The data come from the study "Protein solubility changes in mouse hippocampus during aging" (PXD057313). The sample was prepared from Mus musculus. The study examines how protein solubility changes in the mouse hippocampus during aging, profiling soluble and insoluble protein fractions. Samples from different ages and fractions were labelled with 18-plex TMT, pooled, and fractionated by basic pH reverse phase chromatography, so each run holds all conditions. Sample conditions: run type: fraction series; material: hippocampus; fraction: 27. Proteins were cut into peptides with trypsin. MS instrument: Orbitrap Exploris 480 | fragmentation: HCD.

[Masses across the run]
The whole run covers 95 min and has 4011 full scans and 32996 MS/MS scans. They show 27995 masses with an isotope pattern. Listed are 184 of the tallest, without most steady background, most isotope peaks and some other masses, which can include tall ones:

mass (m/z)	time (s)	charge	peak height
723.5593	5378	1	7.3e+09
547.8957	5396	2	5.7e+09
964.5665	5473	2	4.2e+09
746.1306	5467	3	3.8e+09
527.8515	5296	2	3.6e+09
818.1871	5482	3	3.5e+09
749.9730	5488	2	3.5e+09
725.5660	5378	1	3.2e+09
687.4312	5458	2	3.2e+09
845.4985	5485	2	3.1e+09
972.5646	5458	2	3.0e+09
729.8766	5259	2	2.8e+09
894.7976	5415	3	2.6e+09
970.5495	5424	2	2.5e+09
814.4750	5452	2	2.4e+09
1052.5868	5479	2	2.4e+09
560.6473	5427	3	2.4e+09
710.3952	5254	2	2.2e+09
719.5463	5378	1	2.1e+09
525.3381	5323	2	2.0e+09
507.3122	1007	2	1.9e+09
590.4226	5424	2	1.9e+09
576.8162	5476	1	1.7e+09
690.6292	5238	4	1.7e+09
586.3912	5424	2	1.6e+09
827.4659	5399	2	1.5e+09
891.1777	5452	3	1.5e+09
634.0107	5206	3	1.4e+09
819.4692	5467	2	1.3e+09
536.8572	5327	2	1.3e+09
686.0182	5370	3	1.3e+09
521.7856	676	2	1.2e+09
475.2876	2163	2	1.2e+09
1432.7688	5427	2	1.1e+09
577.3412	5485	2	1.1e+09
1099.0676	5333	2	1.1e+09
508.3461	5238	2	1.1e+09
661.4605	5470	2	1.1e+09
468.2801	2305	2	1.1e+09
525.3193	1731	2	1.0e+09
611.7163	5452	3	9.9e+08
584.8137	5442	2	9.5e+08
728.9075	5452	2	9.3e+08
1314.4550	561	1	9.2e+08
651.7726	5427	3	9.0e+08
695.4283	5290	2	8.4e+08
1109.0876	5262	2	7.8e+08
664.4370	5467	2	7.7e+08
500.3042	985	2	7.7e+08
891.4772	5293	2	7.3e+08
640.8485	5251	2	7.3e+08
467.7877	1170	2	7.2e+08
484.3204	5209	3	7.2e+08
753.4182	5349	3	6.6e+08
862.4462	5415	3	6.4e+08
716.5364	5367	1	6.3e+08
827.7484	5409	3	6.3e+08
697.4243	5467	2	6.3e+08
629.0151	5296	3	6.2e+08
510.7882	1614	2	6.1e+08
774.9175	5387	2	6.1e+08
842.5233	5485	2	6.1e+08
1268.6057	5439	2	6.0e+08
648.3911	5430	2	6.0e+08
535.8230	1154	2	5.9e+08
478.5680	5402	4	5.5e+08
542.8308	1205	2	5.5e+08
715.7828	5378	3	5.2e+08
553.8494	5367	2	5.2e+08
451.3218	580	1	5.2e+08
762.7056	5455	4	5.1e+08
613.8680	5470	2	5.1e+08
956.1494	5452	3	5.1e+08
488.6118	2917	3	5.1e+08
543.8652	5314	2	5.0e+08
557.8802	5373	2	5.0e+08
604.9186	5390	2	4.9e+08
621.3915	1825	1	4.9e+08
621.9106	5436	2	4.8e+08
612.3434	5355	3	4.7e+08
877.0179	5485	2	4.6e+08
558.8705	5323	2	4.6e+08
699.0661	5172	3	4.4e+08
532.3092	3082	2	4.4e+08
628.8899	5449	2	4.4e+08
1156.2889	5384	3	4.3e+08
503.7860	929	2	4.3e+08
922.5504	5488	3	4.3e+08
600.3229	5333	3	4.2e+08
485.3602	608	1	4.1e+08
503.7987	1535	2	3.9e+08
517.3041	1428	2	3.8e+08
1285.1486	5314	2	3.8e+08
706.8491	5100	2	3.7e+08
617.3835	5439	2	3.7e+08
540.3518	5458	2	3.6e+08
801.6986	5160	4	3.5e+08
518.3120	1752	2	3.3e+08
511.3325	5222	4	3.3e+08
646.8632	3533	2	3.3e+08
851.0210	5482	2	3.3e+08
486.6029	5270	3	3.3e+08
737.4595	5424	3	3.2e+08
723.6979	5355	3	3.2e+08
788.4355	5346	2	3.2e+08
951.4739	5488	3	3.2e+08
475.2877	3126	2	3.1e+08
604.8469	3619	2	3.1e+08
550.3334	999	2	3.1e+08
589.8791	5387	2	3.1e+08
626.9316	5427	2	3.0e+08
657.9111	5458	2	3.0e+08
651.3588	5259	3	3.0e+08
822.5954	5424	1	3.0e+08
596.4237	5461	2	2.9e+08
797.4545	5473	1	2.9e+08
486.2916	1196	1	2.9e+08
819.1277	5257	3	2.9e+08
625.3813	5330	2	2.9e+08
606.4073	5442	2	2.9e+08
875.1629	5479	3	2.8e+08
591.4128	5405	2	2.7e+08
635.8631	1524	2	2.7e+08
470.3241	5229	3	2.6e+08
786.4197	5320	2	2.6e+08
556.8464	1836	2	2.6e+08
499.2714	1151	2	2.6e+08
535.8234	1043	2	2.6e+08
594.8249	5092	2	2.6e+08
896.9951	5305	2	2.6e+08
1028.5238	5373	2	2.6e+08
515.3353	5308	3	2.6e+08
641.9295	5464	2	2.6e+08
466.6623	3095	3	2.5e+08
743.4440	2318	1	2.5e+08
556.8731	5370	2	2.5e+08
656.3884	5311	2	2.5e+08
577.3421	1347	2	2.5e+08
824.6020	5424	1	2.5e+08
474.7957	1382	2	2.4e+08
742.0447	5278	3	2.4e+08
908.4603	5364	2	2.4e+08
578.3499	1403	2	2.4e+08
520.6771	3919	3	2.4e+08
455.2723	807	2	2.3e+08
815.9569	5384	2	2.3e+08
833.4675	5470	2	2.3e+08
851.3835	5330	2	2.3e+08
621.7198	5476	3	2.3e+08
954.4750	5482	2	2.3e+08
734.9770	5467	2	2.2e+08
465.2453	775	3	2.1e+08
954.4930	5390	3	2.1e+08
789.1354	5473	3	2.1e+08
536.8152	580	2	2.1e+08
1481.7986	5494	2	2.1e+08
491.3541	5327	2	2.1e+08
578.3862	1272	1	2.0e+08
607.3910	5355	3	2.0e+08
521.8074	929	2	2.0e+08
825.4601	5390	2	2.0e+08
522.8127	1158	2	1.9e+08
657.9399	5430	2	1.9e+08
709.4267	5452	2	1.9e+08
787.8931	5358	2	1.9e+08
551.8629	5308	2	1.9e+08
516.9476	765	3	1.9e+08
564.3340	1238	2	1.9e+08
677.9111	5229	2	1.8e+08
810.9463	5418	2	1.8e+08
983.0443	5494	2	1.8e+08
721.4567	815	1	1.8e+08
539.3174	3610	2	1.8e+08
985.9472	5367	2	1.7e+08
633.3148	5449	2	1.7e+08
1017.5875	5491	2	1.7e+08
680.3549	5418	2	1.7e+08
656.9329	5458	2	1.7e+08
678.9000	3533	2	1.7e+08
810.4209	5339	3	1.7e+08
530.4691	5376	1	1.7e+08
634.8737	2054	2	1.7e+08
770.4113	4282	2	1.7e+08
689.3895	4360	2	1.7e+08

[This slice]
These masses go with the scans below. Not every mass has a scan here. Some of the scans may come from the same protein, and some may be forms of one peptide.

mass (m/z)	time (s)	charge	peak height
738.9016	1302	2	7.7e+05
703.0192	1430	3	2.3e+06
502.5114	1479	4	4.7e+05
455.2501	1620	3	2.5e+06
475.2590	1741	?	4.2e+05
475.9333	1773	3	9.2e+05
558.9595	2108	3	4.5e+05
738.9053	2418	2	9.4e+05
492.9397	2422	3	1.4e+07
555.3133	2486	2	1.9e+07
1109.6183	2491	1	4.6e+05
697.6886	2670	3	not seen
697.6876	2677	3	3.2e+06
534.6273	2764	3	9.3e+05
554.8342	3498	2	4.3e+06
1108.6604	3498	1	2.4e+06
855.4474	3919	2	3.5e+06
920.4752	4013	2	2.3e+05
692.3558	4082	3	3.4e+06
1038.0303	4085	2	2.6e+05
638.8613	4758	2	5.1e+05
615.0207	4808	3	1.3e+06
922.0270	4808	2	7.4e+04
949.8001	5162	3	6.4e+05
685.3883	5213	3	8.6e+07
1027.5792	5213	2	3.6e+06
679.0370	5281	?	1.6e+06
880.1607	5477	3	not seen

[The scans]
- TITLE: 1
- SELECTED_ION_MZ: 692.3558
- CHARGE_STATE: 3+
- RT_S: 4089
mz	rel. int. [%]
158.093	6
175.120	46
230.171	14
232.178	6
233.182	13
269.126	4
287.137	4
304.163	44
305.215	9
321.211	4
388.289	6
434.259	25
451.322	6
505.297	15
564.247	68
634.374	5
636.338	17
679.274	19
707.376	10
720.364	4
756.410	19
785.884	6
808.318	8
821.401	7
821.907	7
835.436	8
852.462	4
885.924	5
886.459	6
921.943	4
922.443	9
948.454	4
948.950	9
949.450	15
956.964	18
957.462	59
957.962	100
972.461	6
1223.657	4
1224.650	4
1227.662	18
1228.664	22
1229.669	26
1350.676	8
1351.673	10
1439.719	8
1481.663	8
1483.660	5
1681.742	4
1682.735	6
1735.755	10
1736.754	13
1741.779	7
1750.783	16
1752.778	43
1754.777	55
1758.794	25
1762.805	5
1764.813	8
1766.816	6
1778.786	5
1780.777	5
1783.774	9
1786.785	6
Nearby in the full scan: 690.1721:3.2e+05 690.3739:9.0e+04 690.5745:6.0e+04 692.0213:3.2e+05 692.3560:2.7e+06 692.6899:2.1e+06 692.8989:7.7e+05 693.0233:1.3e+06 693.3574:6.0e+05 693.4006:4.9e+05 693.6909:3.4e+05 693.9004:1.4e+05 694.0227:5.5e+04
Peak annotations:
158.093: y1-NH3
175.120: y1
287.137: y2-NH3
304.163: y2
305.215: whole tag
434.259: b1
505.297: b2
564.247: y4
634.374: b6 2+
636.338: b3
679.274: y5
707.376: b4
720.364: y9 2+
756.410: b8 2+
785.884: y10 2+
808.318: y6
821.401: y11 2+
821.907: y11 2+ isotope
835.436: b5
886.459: b10 2+
1350.676: y8-H2O
1351.673: y8-H2O isotope
1439.719: y9
Leading candidate: [TMTpro]-EAMAQK[TMTpro]EDMEER (near certain)
Protein: Liprin-alpha-2 (Ppfia2, Q8BSS9)

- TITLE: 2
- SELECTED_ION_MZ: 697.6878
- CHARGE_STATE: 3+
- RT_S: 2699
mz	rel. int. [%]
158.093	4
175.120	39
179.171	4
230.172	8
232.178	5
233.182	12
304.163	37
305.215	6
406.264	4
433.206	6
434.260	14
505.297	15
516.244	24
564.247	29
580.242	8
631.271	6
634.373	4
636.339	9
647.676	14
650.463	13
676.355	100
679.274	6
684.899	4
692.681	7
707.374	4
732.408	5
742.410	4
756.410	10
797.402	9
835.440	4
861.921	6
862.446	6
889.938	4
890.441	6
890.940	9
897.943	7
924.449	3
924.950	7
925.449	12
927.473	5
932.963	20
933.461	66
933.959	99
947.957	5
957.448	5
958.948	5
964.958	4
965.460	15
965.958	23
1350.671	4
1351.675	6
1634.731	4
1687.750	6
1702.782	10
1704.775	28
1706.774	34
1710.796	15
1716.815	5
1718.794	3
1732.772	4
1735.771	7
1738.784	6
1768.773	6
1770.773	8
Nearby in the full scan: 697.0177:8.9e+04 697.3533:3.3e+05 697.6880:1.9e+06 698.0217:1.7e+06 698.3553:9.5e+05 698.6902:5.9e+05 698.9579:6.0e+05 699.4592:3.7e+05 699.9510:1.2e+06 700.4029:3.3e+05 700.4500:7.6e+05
Against scan 1, the neutral mass is about 16.00 Da heavier. The peaks in common include that scan's b2, b3, b4, b5, b6 2+, b8 2+, y1 and y2. Moved by the same mass: scan 1's y4 to 580.242.
Peak annotations:
158.093: y1-NH3
175.120: y1
304.163: y2
305.215: whole tag
406.264: a1
433.206: y3
434.260: b1
505.297: b2
516.244: y4-CH4SO
580.242: y4
631.271: y5-CH4SO
634.373: b6 2+
636.339: b3
676.355: precursor-CH4SO 3+
707.374: b4
756.410: b8 2+
835.440: b5
Leading candidate: [TMTpro]-EAMAQK[TMTpro]EDM[Oxidation]EER (near certain)
Protein: Liprin-alpha-2 (Ppfia2, Q8BSS9)

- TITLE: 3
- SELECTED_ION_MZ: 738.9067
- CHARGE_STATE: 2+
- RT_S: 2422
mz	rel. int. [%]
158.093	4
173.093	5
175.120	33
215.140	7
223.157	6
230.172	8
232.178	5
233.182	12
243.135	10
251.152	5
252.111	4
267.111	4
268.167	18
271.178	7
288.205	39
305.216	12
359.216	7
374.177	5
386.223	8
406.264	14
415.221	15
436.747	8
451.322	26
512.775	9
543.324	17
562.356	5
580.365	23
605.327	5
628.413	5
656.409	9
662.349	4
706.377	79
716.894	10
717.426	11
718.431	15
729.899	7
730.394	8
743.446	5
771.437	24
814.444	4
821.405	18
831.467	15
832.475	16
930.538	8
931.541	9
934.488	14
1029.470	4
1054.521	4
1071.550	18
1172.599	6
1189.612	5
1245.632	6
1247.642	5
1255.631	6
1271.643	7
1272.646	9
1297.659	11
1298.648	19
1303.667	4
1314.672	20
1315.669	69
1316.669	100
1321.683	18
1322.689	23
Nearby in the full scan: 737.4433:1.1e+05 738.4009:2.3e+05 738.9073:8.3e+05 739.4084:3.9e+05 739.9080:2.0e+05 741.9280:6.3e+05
Peak annotations:
158.093: y1-NH3
175.120: y1
271.178: y2-NH3
288.205: y2
305.216: whole tag
406.264: b1
436.747: b5 2+
543.324: b2
605.327: y5
628.413: a3
656.409: b3
706.377: y6
729.899: precursor-H2O 2+
730.394: precursor-NH3 2+
743.446: a4
771.437: b4
821.405: y7
934.488: y8
1054.521: y9-NH3
1071.550: y9
1189.612: b8
Leading candidate: [TMTpro]-THIDTSTELR (near certain)
Protein: Liprin-alpha-2 (Ppfia2, Q8BSS9)

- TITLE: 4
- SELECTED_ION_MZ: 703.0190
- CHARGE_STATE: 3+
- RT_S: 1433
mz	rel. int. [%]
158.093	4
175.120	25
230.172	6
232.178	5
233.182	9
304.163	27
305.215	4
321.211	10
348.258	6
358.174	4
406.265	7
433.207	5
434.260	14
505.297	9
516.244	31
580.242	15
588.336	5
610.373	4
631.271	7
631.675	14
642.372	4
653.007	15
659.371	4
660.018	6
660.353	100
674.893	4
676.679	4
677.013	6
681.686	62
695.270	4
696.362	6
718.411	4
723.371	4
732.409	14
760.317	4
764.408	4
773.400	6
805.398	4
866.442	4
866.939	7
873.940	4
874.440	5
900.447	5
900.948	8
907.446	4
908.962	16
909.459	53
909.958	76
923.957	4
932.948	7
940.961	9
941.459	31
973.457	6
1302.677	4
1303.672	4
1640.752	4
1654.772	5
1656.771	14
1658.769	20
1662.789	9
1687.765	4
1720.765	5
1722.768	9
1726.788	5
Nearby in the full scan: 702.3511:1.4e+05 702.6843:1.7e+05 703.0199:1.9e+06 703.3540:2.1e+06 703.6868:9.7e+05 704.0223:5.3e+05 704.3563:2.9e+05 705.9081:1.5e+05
Relative to scan 2, the neutral mass is about 15.99 Da heavier. Shared peaks include that scan's b1, b2, y1, y2, y3 and y4. Moved by the same mass, divided by the ion's charge: that scan's b4 to 723.371, b6 2+ to 642.372, b8 2+ to 764.408.
Peak annotations:
158.093: y1-NH3
175.120: y1
304.163: y2
305.215: whole tag
406.265: a1
433.207: y3
434.260: b1
505.297: b2
516.244: y4-CH4SO
580.242: y4
588.336: b3-CH4SO
631.271: y5-CH4SO
642.372: b6 2+
659.371: b4-CH4SO
681.686: precursor-CH4SO 3+
695.270: y5
723.371: b4
760.317: y6-CH4SO
764.408: b8 2+
1656.771: y11-NH3
Leading candidate: [TMTpro]-EAM[Oxidation]AQK[TMTpro]EDM[Oxidation]EER (near certain)
Protein: Liprin-alpha-2 (Ppfia2, Q8BSS9)

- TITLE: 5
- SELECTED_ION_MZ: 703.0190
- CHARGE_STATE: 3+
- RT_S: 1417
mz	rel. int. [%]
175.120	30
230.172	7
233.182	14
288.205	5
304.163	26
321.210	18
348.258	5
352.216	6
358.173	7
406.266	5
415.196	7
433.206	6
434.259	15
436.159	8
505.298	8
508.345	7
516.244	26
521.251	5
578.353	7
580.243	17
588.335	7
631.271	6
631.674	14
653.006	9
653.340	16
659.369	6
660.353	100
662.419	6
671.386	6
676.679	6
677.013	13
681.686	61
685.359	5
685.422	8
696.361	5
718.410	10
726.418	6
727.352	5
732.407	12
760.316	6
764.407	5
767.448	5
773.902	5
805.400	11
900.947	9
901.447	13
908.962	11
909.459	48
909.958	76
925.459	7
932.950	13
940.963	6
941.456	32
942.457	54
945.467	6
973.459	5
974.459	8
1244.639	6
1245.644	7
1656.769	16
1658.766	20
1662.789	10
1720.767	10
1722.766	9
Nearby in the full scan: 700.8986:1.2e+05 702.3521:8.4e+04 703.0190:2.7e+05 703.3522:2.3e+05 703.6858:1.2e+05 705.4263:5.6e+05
Same precursor as scan 4 and at about the same time. Shared peaks include that scan's b1, b2, b8 2+, y1, y2, y3 and y4.
Peak annotations:
175.120: y1
304.163: y2
406.266: a1
415.196: y3-H2O
433.206: y3
434.259: b1
505.298: b2
516.244: y4-CH4SO
580.243: y4
588.335: b3-CH4SO
631.271: y5-CH4SO
659.369: b4-CH4SO
681.686: precursor-CH4SO 3+
760.316: y6-CH4SO
764.407: b8 2+
1656.769: y11-NH3
Leading candidate: [TMTpro]-EAM[Oxidation]AQK[TMTpro]EDM[Oxidation]EER (very likely)
Protein: Liprin-alpha-2 (Ppfia2, Q8BSS9)

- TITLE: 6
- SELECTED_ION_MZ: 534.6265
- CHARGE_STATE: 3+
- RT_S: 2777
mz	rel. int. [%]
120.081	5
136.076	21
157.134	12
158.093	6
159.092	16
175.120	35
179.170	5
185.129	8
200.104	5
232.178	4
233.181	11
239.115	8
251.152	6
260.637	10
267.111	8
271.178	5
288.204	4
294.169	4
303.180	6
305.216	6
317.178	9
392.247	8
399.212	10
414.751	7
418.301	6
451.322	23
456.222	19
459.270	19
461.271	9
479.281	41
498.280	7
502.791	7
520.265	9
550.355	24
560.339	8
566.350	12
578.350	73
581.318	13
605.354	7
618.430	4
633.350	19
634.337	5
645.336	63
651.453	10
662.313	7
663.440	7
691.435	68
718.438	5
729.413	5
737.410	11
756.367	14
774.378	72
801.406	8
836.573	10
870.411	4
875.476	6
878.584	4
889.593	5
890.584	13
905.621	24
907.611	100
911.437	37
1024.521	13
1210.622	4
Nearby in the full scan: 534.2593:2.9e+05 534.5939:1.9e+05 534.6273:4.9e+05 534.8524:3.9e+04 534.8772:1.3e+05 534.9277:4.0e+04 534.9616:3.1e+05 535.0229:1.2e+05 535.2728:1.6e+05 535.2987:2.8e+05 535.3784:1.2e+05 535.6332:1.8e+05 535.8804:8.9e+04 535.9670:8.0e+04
Peak annotations:
158.093: y1-NH3
175.120: y1
239.115: int(HE-CO)
251.152: int(LH)
267.111: int(HE)
271.178: y2-NH3
288.204: y2
305.216: whole tag
392.247: b1
414.751: b5 2+
456.222: y8 2+
459.270: y4
461.271: b2-H2O
479.281: b2
550.355: a3
560.339: b3-H2O
578.350: b3
645.336: y6
663.440: a4
691.435: b4
756.367: y7-H2O
774.378: y7
911.437: y8
1024.521: y9
1210.622: y11
Leading candidate: [TMTpro]-SSVLHEGEGNIR (near certain)
Protein: Vacuolar protein sorting-associated protein 41 homolog (Vps41, Q5KU39)

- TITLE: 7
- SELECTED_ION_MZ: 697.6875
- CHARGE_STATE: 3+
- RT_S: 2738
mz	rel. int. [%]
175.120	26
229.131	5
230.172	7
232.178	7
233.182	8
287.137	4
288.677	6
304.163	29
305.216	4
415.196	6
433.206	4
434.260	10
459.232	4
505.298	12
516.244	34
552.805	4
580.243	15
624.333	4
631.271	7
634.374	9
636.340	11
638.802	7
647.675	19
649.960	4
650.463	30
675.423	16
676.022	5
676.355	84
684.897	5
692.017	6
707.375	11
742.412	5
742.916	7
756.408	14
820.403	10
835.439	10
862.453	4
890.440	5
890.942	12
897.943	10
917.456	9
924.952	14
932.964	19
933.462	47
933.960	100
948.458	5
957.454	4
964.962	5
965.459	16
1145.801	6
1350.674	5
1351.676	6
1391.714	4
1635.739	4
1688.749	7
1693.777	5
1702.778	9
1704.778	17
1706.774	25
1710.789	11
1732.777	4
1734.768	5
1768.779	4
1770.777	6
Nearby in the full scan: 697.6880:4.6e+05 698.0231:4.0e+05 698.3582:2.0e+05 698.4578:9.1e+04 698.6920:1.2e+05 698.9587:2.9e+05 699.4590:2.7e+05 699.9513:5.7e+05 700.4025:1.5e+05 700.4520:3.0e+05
The same precursor as scan 2. Shared peaks include scan 2's b4, b5, b6 2+, b8 2+, y1, y2, y3 and y4.
Peak annotations:
175.120: y1
287.137: y2-NH3
304.163: y2
305.216: whole tag
415.196: y3-H2O
433.206: y3
434.260: b1
505.298: b2
516.244: y4-CH4SO
580.243: y4
631.271: y5-CH4SO
634.374: b6 2+
636.340: b3
676.355: precursor-CH4SO 3+
692.017: precursor-NH3 3+
707.375: b4
756.408: b8 2+
820.403: y11-H2O 2+
835.439: b5
1391.714: y9-CH4SO
Leading candidate: [TMTpro]-EAMAQK[TMTpro]EDM[Oxidation]EER (near certain)
Protein: Liprin-alpha-2 (Ppfia2, Q8BSS9)

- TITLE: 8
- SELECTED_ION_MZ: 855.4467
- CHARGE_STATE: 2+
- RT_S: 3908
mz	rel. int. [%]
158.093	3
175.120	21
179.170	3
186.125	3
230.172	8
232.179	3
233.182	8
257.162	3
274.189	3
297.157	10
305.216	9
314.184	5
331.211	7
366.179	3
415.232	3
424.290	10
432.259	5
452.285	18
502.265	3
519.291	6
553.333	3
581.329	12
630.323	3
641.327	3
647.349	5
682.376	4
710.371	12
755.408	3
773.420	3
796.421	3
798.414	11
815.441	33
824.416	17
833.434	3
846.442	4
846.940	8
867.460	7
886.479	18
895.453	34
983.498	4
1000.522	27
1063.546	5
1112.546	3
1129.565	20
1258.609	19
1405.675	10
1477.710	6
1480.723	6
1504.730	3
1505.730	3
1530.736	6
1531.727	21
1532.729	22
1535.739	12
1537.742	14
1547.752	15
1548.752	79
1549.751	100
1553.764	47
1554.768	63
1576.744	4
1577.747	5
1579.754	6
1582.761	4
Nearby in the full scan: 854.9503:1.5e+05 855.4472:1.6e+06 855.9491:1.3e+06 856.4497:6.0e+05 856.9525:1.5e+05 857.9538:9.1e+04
Peak annotations:
158.093: y1-NH3
175.120: y1
257.162: y2-NH3
274.189: y2
297.157: int(PAQ)
305.216: whole tag
314.184: y3-NH3
331.211: y3
415.232: y4-NH3
424.290: a1
432.259: y4
452.285: b1
502.265: y5-NH3
519.291: y5
553.333: a2
581.329: b2
630.323: y6-NH3
647.349: y6
682.376: a3
710.371: b3
796.421: a4
798.414: y8-NH3
815.441: y8
824.416: b4
846.442: precursor-H2O 2+
846.940: precursor-NH3 2+
867.460: a5
886.479: y9
895.453: b5
983.498: y10-NH3
1000.522: y10
1063.546: b7
1112.546: y11-NH3
1129.565: y11
1258.609: y12
Leading candidate: [TMTpro]-FEENAPAQSTGVR (near certain)
Protein: [F-actin]-monooxygenase MICAL3 (Mical3, Q8CJ19)

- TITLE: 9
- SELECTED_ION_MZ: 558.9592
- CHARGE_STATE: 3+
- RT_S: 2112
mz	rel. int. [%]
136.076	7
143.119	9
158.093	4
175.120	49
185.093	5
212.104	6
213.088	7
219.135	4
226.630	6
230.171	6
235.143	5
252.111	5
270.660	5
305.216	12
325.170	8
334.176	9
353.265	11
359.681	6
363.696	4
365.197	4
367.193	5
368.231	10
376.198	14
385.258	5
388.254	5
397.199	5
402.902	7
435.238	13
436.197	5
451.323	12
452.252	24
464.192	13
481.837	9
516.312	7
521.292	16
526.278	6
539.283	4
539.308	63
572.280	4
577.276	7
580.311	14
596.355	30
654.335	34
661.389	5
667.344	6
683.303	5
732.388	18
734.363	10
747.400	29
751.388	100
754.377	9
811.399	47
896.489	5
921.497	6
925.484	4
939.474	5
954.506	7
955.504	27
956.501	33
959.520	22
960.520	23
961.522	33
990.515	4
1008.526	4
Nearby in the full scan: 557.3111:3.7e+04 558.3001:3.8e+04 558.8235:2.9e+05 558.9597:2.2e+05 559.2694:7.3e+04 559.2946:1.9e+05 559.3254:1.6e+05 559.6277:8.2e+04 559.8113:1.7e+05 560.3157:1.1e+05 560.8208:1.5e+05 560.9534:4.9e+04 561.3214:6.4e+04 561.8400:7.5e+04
Peak annotations:
158.093: y1-NH3
175.120: y1
185.093: int(PD-CO)
213.088: int(PD)
252.111: int(GGH)
305.216: whole tag
365.197: int(GGHI)
367.193: y7-H2O 2+
376.198: y7 2+
452.252: b1
464.192: int(PDGGH)
516.312: b2-CH4SO
539.283: y11-H2O 2+
539.308: y5
577.276: int(PDGGHI)
580.311: b2
654.335: y6
667.344: b3
734.363: y7-NH3
747.400: b5-CH4SO
751.388: y7
754.377: b4
811.399: b5
921.497: y9
990.515: y10-H2O
1008.526: y10
Leading candidate: [TMTpro]-M[Oxidation]QSSGIPDGGHIR (near certain)
Protein: E3 ubiquitin-protein ligase UBR4 (Ubr4, A2AN08)

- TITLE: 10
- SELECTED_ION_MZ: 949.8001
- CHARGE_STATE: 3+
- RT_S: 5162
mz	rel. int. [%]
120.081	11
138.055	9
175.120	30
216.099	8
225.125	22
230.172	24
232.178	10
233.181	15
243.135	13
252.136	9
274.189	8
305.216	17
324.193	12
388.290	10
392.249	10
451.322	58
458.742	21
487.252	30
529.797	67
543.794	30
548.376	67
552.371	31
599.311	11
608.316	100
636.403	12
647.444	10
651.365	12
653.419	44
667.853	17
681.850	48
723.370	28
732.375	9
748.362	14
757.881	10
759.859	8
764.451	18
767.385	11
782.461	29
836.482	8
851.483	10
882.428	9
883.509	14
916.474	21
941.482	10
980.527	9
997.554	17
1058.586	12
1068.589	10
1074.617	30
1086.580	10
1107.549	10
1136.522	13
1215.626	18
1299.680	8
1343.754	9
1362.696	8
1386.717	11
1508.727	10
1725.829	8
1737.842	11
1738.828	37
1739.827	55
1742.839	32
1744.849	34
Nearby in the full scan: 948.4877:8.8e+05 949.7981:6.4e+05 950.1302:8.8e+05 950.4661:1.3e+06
Peak annotations:
305.216: whole tag
451.322: y1
636.403: y3
757.881: y11-H2O 2+
836.482: y5
1386.717: y10-NH3
Leading candidate: [TMTpro]-M[Oxidation]VSSEGSTESEHLEGMEAGQK[TMTpro] (toss-up); else [TMTpro]-MVSSEGSTESEHLEGM[Oxidation]EAGQK[TMTpro] (long shot)
Protein: Liprin-alpha-2 (Ppfia2, Q8BSS9), if the peptide is right
Apparently also in the isolation window: [TMTpro]-STSALSTAESVGQSDR/2 at m/z 950.49, with y1 175.120, b4 651.365, y7 748.362, b5 764.451, b6 851.483, y11 1136.522, y15 1508.727

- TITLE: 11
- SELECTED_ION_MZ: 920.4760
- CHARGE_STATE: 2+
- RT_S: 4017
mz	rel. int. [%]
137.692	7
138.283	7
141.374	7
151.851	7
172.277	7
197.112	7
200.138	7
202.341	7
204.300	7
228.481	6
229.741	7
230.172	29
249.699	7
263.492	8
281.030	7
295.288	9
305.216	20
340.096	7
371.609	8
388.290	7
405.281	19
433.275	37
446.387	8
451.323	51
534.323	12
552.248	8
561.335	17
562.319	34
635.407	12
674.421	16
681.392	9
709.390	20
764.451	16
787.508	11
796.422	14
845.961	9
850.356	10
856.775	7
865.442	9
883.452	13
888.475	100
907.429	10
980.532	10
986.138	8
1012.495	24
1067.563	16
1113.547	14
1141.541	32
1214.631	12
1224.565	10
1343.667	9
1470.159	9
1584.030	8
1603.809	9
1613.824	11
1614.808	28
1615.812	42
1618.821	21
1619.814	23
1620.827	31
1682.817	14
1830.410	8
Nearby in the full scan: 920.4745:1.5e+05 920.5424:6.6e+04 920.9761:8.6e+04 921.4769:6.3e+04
Peak annotations:
305.216: whole tag
405.281: a1
433.275: b1
451.323: y1
534.323: a2
562.319: b2
635.407: y3-CH4SO
681.392: a3
709.390: b3
764.451: y4-CH4SO
796.422: b4
865.442: b5-H2O
883.452: b5
888.475: precursor-CH4SO 2+
980.532: y6-CH4SO
1012.495: b6
1067.563: y7-CH4SO
1113.547: y7-H2O
1141.541: b7
1214.631: y8-CH4SO
1343.667: y9-CH4SO
Leading candidate: [TMTpro]-QEFSSEEM[Oxidation]TK[TMTpro] (near certain)
Protein: Vascular cell adhesion protein 1 (Vcam1, P29533)

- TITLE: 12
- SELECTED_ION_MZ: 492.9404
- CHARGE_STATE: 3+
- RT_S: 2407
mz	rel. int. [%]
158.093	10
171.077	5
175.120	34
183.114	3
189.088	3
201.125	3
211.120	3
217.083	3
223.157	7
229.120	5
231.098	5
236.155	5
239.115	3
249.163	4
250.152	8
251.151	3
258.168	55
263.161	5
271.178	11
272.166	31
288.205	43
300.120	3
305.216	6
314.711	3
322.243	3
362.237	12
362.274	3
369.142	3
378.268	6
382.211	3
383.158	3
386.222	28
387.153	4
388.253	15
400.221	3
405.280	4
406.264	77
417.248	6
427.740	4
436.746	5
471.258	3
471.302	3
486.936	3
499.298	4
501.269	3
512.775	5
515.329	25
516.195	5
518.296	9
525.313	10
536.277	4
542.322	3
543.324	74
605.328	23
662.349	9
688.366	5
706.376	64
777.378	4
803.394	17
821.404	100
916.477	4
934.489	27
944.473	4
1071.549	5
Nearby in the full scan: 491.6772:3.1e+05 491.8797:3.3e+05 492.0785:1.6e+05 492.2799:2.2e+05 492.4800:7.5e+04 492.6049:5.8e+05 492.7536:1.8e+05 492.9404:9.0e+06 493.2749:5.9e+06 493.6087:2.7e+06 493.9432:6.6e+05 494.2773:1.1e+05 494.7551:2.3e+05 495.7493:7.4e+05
Same neutral mass as scan 3, in a different charge state and at about the same time. Shared peaks include scan 3's b5 2+, y1, y2, y5, y6, y7, y8 and y9.
Peak annotations:
158.093: y1-NH3
171.077: int(TS-H2O)
175.120: y1
189.088: int(TS)
201.125: int(ID-CO)
217.083: int(DT)
223.157: int(HI-CO)
229.120: int(ID)
231.098: int(TE)
251.151: int(HI)
263.161: b2-H2O 2+
271.178: y2-NH3
272.166: b2 2+
288.205: y2
305.216: whole tag
378.268: a1
386.222: b4 2+
400.221: y3-NH3
406.264: b1
417.248: y3
427.740: b5-H2O 2+
436.746: b5 2+
471.258: b6-H2O 2+
486.936: precursor-H2O 3+
501.269: y4-NH3
515.329: a2
518.296: y4
525.313: b2-H2O
536.277: y9 2+
543.324: b2
605.328: y5
688.366: y6-H2O
706.376: y6
803.394: y7-H2O
821.404: y7
916.477: y8-H2O
934.489: y8
1071.549: y9
Leading candidate: [TMTpro]-THIDTSTELR (near certain)
Protein: Liprin-alpha-2 (Ppfia2, Q8BSS9)

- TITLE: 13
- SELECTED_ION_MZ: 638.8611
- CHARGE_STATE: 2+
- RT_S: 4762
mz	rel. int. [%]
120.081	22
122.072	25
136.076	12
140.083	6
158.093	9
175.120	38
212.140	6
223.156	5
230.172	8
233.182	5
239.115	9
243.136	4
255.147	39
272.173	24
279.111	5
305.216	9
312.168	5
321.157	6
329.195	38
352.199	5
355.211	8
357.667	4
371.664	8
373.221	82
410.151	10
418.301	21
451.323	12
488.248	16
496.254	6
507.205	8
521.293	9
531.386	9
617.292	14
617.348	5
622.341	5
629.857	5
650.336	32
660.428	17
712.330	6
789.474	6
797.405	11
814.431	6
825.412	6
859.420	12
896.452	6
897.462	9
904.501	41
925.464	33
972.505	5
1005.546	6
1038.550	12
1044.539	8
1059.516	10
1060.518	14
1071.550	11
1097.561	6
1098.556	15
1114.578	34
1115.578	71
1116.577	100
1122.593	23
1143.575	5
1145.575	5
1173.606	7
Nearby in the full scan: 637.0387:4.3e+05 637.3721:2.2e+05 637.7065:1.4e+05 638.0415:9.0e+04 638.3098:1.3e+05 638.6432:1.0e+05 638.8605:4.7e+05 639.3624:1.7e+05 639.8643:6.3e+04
Peak annotations:
158.093: y1-NH3
175.120: y1
255.147: y2-NH3
272.173: y2
305.216: whole tag
355.211: y3-H2O
373.221: y3
418.301: b1
488.248: y4
531.386: b2
617.292: y5
629.857: precursor-H2O 2+
660.428: b3
789.474: b4
859.420: y7
904.501: b5
1005.546: b6
Leading candidate: [TMTpro]-LLEEDTPR (near certain)
Protein: Supervillin (Svil, Q8K4L3)

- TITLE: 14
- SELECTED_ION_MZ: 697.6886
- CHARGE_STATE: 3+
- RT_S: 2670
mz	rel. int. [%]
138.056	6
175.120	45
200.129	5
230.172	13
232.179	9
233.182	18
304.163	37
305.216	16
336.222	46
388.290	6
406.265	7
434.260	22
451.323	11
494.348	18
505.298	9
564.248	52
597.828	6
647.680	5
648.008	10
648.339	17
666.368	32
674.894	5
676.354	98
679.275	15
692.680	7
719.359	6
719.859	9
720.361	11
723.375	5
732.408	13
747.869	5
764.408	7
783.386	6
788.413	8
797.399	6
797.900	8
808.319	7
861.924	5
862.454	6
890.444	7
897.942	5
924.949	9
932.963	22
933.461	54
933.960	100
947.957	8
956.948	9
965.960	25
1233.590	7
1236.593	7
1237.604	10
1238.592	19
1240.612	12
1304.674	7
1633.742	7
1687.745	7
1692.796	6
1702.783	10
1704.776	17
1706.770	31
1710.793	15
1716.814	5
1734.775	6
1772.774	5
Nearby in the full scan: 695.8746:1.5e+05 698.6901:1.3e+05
Same precursor as scan 2 and at about the same time. A modification may sit on another residue here, which would move the fragments between the two sites. Shared peaks include scan 2's b1, b2, y1 and y2.
Peak annotations:
175.120: y1
304.163: y2
305.216: whole tag
406.265: a1
434.260: b1
505.298: b2
564.248: y4
676.354: precursor-CH4SO 3+
679.275: y5
720.361: y9 2+
723.375: b4
764.408: b8 2+
808.319: y6
1240.612: y7
Leading candidate: [TMTpro]-EAM[Oxidation]AQK[TMTpro]EDMEER (near certain)
Protein: Liprin-alpha-2 (Ppfia2, Q8BSS9)

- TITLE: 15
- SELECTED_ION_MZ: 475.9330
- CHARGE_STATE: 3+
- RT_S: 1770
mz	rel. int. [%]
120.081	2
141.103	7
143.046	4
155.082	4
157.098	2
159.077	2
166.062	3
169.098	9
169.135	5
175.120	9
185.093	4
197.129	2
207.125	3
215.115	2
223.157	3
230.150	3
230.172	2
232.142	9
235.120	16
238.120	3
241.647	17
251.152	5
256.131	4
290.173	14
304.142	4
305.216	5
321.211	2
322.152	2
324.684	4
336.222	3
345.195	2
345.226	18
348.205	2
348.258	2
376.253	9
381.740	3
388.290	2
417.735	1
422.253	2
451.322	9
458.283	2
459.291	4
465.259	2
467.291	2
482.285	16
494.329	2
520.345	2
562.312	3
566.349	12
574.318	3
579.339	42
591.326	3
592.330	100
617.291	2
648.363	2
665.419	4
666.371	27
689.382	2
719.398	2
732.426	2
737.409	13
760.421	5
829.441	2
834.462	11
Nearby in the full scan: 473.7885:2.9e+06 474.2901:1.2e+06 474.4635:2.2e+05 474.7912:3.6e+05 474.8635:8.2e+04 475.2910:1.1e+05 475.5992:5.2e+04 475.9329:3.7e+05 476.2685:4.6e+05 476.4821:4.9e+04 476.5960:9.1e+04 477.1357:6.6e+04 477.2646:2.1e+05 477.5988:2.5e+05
Peak annotations:
141.103: int(PA-CO)
157.098: int(SP-CO)
159.077: int(AS)
169.098: int(PA)
175.120: y1
185.093: int(SP)
207.125: int(PH-CO)
215.115: y2-NH3
223.157: int(HI-CO)
232.142: y2
235.120: int(PH)
238.120: int(PAS-H2O)
241.647: y4 2+
251.152: int(HI)
256.131: int(PAS)
290.173: y5 2+
304.142: int(SPH-H2O)
305.216: whole tag
322.152: int(SPH)
324.684: y6-H2O 2+
345.226: y3
348.205: int(PHI)
348.258: a1
376.253: b1
417.735: y8 2+
459.291: b2-H2O
465.259: y4-NH3
482.285: y4
562.312: y5-NH3
574.318: b3-H2O
579.339: y5
592.330: b3
648.363: y6-H2O
666.371: y6
689.382: b4
719.398: y7-H2O
732.426: a5
737.409: y7
760.421: b5
829.441: b6-H2O
834.462: y8
Leading candidate: [TMTpro]-ATDPASPHIGR (near certain)
Protein: Supervillin (Svil, Q8K4L3)

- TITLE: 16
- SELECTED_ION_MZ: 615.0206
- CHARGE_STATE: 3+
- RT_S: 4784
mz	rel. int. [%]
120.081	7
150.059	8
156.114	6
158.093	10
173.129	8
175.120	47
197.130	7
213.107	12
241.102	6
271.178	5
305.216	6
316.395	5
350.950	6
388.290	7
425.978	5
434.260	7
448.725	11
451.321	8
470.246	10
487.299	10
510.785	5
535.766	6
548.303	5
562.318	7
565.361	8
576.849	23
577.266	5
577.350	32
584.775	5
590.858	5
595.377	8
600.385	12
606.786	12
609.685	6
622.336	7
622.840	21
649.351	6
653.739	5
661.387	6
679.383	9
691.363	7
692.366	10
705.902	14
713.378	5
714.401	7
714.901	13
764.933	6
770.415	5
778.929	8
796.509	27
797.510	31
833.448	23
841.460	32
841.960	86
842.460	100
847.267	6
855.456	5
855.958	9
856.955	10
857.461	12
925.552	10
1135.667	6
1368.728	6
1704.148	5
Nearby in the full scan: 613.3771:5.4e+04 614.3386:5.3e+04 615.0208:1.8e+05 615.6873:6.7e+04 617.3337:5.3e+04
Peak annotations:
158.093: y1-NH3
175.120: y1
271.178: y2-NH3
305.216: whole tag
434.260: b1
487.299: y4
562.318: b2
576.849: y10 2+
577.350: y10 2+ isotope
600.385: y5
622.336: b8 2+
691.363: b3
714.401: b10 2+
796.509: y7
925.552: y8
1135.667: y10-NH3
Leading candidate: [TMTpro]-EQEAREPVLAQLR (near certain)
Protein: Enhancer of mRNA-decapping protein 4 (Edc4, Q3UJB9)

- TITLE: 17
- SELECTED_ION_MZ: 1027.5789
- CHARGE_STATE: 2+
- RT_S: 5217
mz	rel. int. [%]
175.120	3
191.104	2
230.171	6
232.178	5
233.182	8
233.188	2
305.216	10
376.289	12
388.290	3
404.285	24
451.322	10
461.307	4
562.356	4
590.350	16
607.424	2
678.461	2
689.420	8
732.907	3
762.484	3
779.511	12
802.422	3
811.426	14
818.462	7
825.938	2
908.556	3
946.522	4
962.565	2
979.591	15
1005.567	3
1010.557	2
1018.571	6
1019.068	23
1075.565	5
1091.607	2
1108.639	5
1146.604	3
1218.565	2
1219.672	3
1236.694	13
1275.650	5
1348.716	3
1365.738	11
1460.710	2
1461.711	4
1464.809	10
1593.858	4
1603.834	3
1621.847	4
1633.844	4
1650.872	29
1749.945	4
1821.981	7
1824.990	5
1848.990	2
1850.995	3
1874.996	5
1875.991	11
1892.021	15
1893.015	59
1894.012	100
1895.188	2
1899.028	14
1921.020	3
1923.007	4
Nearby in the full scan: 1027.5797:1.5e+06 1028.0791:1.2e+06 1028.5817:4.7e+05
Peak annotations:
305.216: whole tag
376.289: a1
404.285: b1
451.322: y1
461.307: b2
562.356: a3
590.350: b3
607.424: y2
678.461: y3
689.420: b4
732.907: y10 2+
762.484: y4-NH3
779.511: y4
802.422: b12 2+
818.462: b5
825.938: y12 2+
908.556: y5
946.522: b6
962.565: y6-NH3
979.591: y6
1018.571: precursor-H2O 2+
1019.068: precursor-NH3 2+
1075.565: b7
1091.607: y7-NH3
1108.639: y7
1146.604: b8
1219.672: y8-NH3
1236.694: y8
1275.650: b9
1348.716: y9-NH3
1365.738: y9
1464.809: y10
1593.858: y11
1603.834: b12
1633.844: y12-NH3
1650.872: y12
Leading candidate: [TMTpro]-VGEVEQEAETARK[TMTpro] (near certain)
Protein: Liprin-alpha-2 (Ppfia2, Q8BSS9)

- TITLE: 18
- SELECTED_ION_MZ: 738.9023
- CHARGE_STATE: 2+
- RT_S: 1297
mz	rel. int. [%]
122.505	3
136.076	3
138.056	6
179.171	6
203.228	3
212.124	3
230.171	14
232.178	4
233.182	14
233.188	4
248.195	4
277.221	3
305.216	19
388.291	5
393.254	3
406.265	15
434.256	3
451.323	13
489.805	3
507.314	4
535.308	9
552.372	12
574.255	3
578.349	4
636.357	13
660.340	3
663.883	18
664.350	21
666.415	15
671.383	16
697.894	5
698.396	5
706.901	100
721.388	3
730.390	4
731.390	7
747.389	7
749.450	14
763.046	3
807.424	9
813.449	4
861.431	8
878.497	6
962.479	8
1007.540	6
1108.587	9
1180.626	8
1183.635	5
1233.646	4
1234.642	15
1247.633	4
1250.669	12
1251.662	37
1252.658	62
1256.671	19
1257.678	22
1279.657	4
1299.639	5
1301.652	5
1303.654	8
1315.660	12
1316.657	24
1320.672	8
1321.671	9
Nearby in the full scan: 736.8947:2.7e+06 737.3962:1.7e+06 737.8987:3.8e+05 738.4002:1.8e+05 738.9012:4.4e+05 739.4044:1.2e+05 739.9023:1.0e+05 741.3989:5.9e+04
Peak annotations:
305.216: whole tag
406.265: b1
451.323: y1
507.314: a2
535.308: b2
552.372: y2
636.357: a3
664.350: b3
666.415: y3
706.901: precursor-CH4SO 2+
730.390: precursor-NH3 2+
747.389: b4-CH4SO
749.450: y4-CH4SO
813.449: y4
861.431: b5-CH4SO
878.497: y5-CH4SO
962.479: b6-CH4SO
1007.540: y6-CH4SO
Leading candidate: [TMTpro]-TEEM[Oxidation]NTK[TMTpro] (near certain)
Protein: Liprin-alpha-2 (Ppfia2, Q8BSS9)

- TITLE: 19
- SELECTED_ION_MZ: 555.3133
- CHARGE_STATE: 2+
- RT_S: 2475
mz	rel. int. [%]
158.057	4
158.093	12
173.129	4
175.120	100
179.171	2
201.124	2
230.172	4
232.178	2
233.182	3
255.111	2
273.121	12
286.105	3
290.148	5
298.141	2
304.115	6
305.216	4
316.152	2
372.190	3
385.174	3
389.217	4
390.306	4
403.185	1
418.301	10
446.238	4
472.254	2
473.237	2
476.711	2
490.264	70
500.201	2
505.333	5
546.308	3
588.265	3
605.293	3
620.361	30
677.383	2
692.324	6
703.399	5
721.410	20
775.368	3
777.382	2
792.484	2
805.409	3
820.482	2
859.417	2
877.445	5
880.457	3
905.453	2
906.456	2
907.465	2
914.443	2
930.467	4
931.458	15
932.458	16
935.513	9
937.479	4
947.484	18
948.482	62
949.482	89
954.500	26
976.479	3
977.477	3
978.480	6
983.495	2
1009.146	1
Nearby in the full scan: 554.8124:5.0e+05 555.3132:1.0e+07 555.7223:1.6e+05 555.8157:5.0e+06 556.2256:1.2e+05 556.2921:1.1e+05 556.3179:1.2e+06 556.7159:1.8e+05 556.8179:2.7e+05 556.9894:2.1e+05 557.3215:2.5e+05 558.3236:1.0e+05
Peak annotations:
158.093: y1-NH3
173.129: int(TV-CO)
175.120: y1
201.124: int(TV)
273.121: y2-NH3
286.105: int(SDT-H2O)
290.148: y2
298.141: int(DTV-H2O)
304.115: int(SDT)
305.216: whole tag
316.152: int(DTV)
372.190: y3-NH3
389.217: y3
390.306: a1
403.185: int(SDTV)
418.301: b1
472.254: y4-H2O
473.237: y4-NH3
490.264: y4
505.333: b2
546.308: precursor-H2O 2+
588.265: y5-NH3
605.293: y5
620.361: b3
692.324: y6
703.399: b4-H2O
721.410: b4
792.484: a5
820.482: b5
935.513: b6
Leading candidate: [TMTpro]-LSDTVDR (near certain)
Protein: Liprin-alpha-2 (Ppfia2, Q8BSS9)

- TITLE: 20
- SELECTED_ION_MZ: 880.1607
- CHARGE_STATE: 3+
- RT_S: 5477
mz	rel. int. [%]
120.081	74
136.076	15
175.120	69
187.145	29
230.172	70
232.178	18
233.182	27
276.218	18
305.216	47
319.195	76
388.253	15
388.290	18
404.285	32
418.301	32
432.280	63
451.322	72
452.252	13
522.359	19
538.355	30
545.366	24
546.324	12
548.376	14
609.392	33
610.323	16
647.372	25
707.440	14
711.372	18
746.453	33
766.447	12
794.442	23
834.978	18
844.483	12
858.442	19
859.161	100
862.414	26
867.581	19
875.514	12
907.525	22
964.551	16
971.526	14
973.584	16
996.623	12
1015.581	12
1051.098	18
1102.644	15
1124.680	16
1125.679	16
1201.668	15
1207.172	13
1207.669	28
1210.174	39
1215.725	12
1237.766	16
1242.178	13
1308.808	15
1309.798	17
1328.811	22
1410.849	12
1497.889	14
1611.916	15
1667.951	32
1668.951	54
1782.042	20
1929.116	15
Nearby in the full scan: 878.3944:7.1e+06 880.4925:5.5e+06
Peak annotations:
120.081: imm F
175.120: y1
305.216: whole tag
452.252: b1
546.324: b3-CH4SO
610.323: b3
647.372: b4-CH4SO
711.372: b4
794.442: b5-CH4SO
858.442: b5
867.581: y4
907.525: b6-CH4SO
964.551: y14 2+
971.526: b6
996.623: y5
1124.680: y6
1125.679: y6 isotope
1237.766: y7
1308.808: y8
1667.951: y12
1668.951: y12 isotope
Leading candidate: [TMTpro]-M[Oxidation]SATFIGNSTAIQELFK[TMTpro]R (likely); else [TMTpro]-M[Oxidation]ASTFIGNSTAIQELFK[TMTpro]R (long shot)
Protein: Tubulin beta-4B chain (Tubb4b, P68372) (or a close relative), if the peptide is right

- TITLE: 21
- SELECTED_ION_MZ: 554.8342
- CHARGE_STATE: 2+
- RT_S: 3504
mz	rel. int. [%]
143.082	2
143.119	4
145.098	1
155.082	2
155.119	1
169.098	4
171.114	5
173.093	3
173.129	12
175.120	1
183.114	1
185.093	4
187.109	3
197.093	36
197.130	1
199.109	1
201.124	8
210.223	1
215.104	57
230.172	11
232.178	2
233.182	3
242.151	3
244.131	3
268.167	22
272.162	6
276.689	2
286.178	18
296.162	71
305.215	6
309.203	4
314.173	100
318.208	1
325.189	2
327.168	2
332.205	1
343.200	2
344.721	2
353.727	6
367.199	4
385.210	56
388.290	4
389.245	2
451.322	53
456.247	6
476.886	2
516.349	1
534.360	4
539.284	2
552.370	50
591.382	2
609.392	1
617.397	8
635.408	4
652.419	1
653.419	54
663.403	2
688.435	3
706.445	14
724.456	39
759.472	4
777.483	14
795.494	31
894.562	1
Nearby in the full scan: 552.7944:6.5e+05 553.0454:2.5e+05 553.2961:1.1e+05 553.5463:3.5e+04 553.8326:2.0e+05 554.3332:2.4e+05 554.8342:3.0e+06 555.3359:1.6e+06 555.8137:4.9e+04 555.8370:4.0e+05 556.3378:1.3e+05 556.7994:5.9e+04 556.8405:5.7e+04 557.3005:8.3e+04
Peak annotations:
143.082: int(AA)
143.119: int(VA-CO)
145.098: int(AT-CO)
155.082: int(AT-H2O)
171.114: int(VA)
173.093: int(AT)
173.129: int(TV-CO)
183.114: int(TV-H2O)
187.109: a2
197.093: b2-H2O
201.124: int(TV)
215.104: b2
242.151: int(VAA)
244.131: int(AAT)
272.162: int(TVA)
286.178: a3
296.162: b3-H2O
305.215: whole tag
314.173: b3
343.200: int(TVAA)
353.727: y4-H2O 2+
367.199: b4-H2O
385.210: b4
389.245: y5-H2O 2+
451.322: y1
456.247: b5
534.360: y2-H2O
539.284: b6-H2O
552.370: y2
635.408: y3-H2O
653.419: y3
706.445: y4-H2O
724.456: y4
777.483: y5-H2O
795.494: y5
894.562: y6
Leading candidate: [Acetyl]-ATVAATTK[TMTpro] (near certain)
Protein: RuvB-like 2 (Ruvbl2, Q9WTM5)

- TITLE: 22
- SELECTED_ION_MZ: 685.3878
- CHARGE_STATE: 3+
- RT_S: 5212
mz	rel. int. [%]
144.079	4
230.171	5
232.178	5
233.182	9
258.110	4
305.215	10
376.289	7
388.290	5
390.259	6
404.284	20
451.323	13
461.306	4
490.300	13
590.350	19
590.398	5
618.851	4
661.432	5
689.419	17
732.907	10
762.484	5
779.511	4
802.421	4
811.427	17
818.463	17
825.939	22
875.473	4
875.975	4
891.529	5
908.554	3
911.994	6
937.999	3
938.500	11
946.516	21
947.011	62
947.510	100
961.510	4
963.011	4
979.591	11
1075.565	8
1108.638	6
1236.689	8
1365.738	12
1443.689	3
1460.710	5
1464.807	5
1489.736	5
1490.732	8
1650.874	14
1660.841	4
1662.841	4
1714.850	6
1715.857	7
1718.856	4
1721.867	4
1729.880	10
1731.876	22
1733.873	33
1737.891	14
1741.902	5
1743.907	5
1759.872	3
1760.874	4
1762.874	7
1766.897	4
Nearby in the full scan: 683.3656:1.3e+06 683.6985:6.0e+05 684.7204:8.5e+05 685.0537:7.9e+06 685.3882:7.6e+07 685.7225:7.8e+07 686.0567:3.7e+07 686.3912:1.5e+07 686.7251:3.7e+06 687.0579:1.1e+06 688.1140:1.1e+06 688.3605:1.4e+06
The same neutral mass as scan 17, in a different charge state and at about the same time. Recurring here: that scan's y6, y7, y8, y9, y10, y10 2+, y12 and y12 2+.
Peak annotations:
305.215: whole tag
376.289: a1
390.259: y4 2+
404.284: b1
451.323: y1
461.306: b2
490.300: y6 2+
590.350: b3
590.398: y2-NH3
618.851: y8 2+
661.432: y3-NH3
689.419: b4
732.907: y10 2+
762.484: y4-NH3
779.511: y4
802.421: b12 2+
818.463: b5
825.939: y12 2+
891.529: y5-NH3
908.554: y5
946.516: b6
979.591: y6
1075.565: b7
1108.638: y7
1236.689: y8
1365.738: y9
1464.807: y10
1650.874: y12
Leading candidate: [TMTpro]-VGEVEQEAETARK[TMTpro] (near certain)
Protein: Liprin-alpha-2 (Ppfia2, Q8BSS9)

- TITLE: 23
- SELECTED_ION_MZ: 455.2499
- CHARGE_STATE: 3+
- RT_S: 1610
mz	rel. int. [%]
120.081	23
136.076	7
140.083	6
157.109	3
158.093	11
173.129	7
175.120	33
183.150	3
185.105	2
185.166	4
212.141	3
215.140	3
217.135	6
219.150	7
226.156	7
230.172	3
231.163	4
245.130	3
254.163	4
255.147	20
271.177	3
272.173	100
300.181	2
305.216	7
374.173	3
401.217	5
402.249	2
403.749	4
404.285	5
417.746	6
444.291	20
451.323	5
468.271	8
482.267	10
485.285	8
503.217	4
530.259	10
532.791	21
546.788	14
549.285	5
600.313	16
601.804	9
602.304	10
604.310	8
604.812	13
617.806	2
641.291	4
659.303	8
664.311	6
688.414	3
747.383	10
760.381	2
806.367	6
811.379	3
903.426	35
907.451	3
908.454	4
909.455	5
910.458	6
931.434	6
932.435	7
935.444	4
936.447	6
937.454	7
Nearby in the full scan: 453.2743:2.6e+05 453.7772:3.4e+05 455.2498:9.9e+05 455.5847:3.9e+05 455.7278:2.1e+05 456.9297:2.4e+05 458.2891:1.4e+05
Peak annotations:
120.081: imm F
157.109: y1-H2O
158.093: y1-NH3
175.120: y1
217.135: int(PF-CO)
231.163: b1 2+
245.130: int(PF)
254.163: y2-H2O
255.147: y2-NH3
271.177: b2-NH3 2+
272.173: y2
305.216: whole tag
374.173: int(PFE)
401.217: y3
417.746: b4 2+
482.267: b5 2+
503.217: int(PFEE)
530.259: y4
546.788: b6 2+
641.291: y5-H2O
659.303: y5
688.414: b3-NH3
806.367: y6
903.426: y7
Leading candidate: [TMTpro]-RPFEEEPR (near certain)
Protein: Protein phosphatase 1 regulatory subunit 3F (Ppp1r3f, Q9JIG4)

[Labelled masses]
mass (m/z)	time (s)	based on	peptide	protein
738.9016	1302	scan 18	[TMTpro]-TEEM[Oxidation]NTK[TMTpro]	Ppfia2
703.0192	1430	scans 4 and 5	[TMTpro]-EAM[Oxidation]AQK[TMTpro]EDM[Oxidation]EER	Ppfia2
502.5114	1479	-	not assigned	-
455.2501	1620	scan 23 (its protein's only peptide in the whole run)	[TMTpro]-RPFEEEPR	Ppp1r3f (rests on one peptide)
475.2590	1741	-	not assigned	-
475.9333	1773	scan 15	[TMTpro]-ATDPASPHIGR	Svil
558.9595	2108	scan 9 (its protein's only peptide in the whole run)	[TMTpro]-M[Oxidation]QSSGIPDGGHIR	Ubr4 (rests on one peptide)
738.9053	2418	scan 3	[TMTpro]-THIDTSTELR	Ppfia2
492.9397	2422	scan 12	[TMTpro]-THIDTSTELR	Ppfia2
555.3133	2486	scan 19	[TMTpro]-LSDTVDR	Ppfia2
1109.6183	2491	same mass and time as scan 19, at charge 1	[TMTpro]-LSDTVDR	Ppfia2
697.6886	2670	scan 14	[TMTpro]-EAM[Oxidation]AQK[TMTpro]EDMEER	Ppfia2
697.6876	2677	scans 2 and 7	[TMTpro]-EAMAQK[TMTpro]EDM[Oxidation]EER	Ppfia2
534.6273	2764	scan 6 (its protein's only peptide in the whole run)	[TMTpro]-SSVLHEGEGNIR	Vps41 (rests on one peptide)
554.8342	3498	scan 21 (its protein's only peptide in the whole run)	[Acetyl]-ATVAATTK[TMTpro]	Ruvbl2 (rests on one peptide)
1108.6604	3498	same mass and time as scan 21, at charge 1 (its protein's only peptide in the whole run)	[Acetyl]-ATVAATTK[TMTpro]	Ruvbl2 (rests on one peptide)
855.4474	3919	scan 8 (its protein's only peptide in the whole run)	[TMTpro]-FEENAPAQSTGVR	Mical3 (rests on one peptide)
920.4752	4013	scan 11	[TMTpro]-QEFSSEEM[Oxidation]TK[TMTpro]	Vcam1
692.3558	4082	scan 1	[TMTpro]-EAMAQK[TMTpro]EDMEER	Ppfia2
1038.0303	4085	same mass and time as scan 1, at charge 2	[TMTpro]-EAMAQK[TMTpro]EDMEER	Ppfia2
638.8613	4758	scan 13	[TMTpro]-LLEEDTPR	Svil
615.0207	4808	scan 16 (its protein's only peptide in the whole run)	[TMTpro]-EQEAREPVLAQLR	Edc4 (rests on one peptide)
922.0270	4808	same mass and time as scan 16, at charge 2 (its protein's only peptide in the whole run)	[TMTpro]-EQEAREPVLAQLR	Edc4 (rests on one peptide)
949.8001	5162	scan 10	[TMTpro]-M[Oxidation]VSSEGSTESEHLEGMEAGQK[TMTpro] (only a guess)	Ppfia2, if the peptide is right
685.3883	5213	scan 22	[TMTpro]-VGEVEQEAETARK[TMTpro]	Ppfia2
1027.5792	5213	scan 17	[TMTpro]-VGEVEQEAETARK[TMTpro]	Ppfia2
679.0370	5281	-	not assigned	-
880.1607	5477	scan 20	[TMTpro]-M[Oxidation]SATFIGNSTAIQELFK[TMTpro]R (uncertain)	Tubb4b (or a close relative), if the peptide is right

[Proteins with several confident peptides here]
- Scans 1, 2, 3, 4, 5, 7, 12, 14, 17, 18, 19 and 22: 5 peptides of Liprin-alpha-2 (Ppfia2, Q8BSS9). These scans cover residues 298-310, 315-321, 328-339, 465-471 and 547-556 of its 1257 residues. Scan 10 may belong here too.
- Scans 13 and 15: 2 peptides of Supervillin (Svil, Q8K4L3). These scans cover residues 34-41 and 45-55 of its 2170 residues.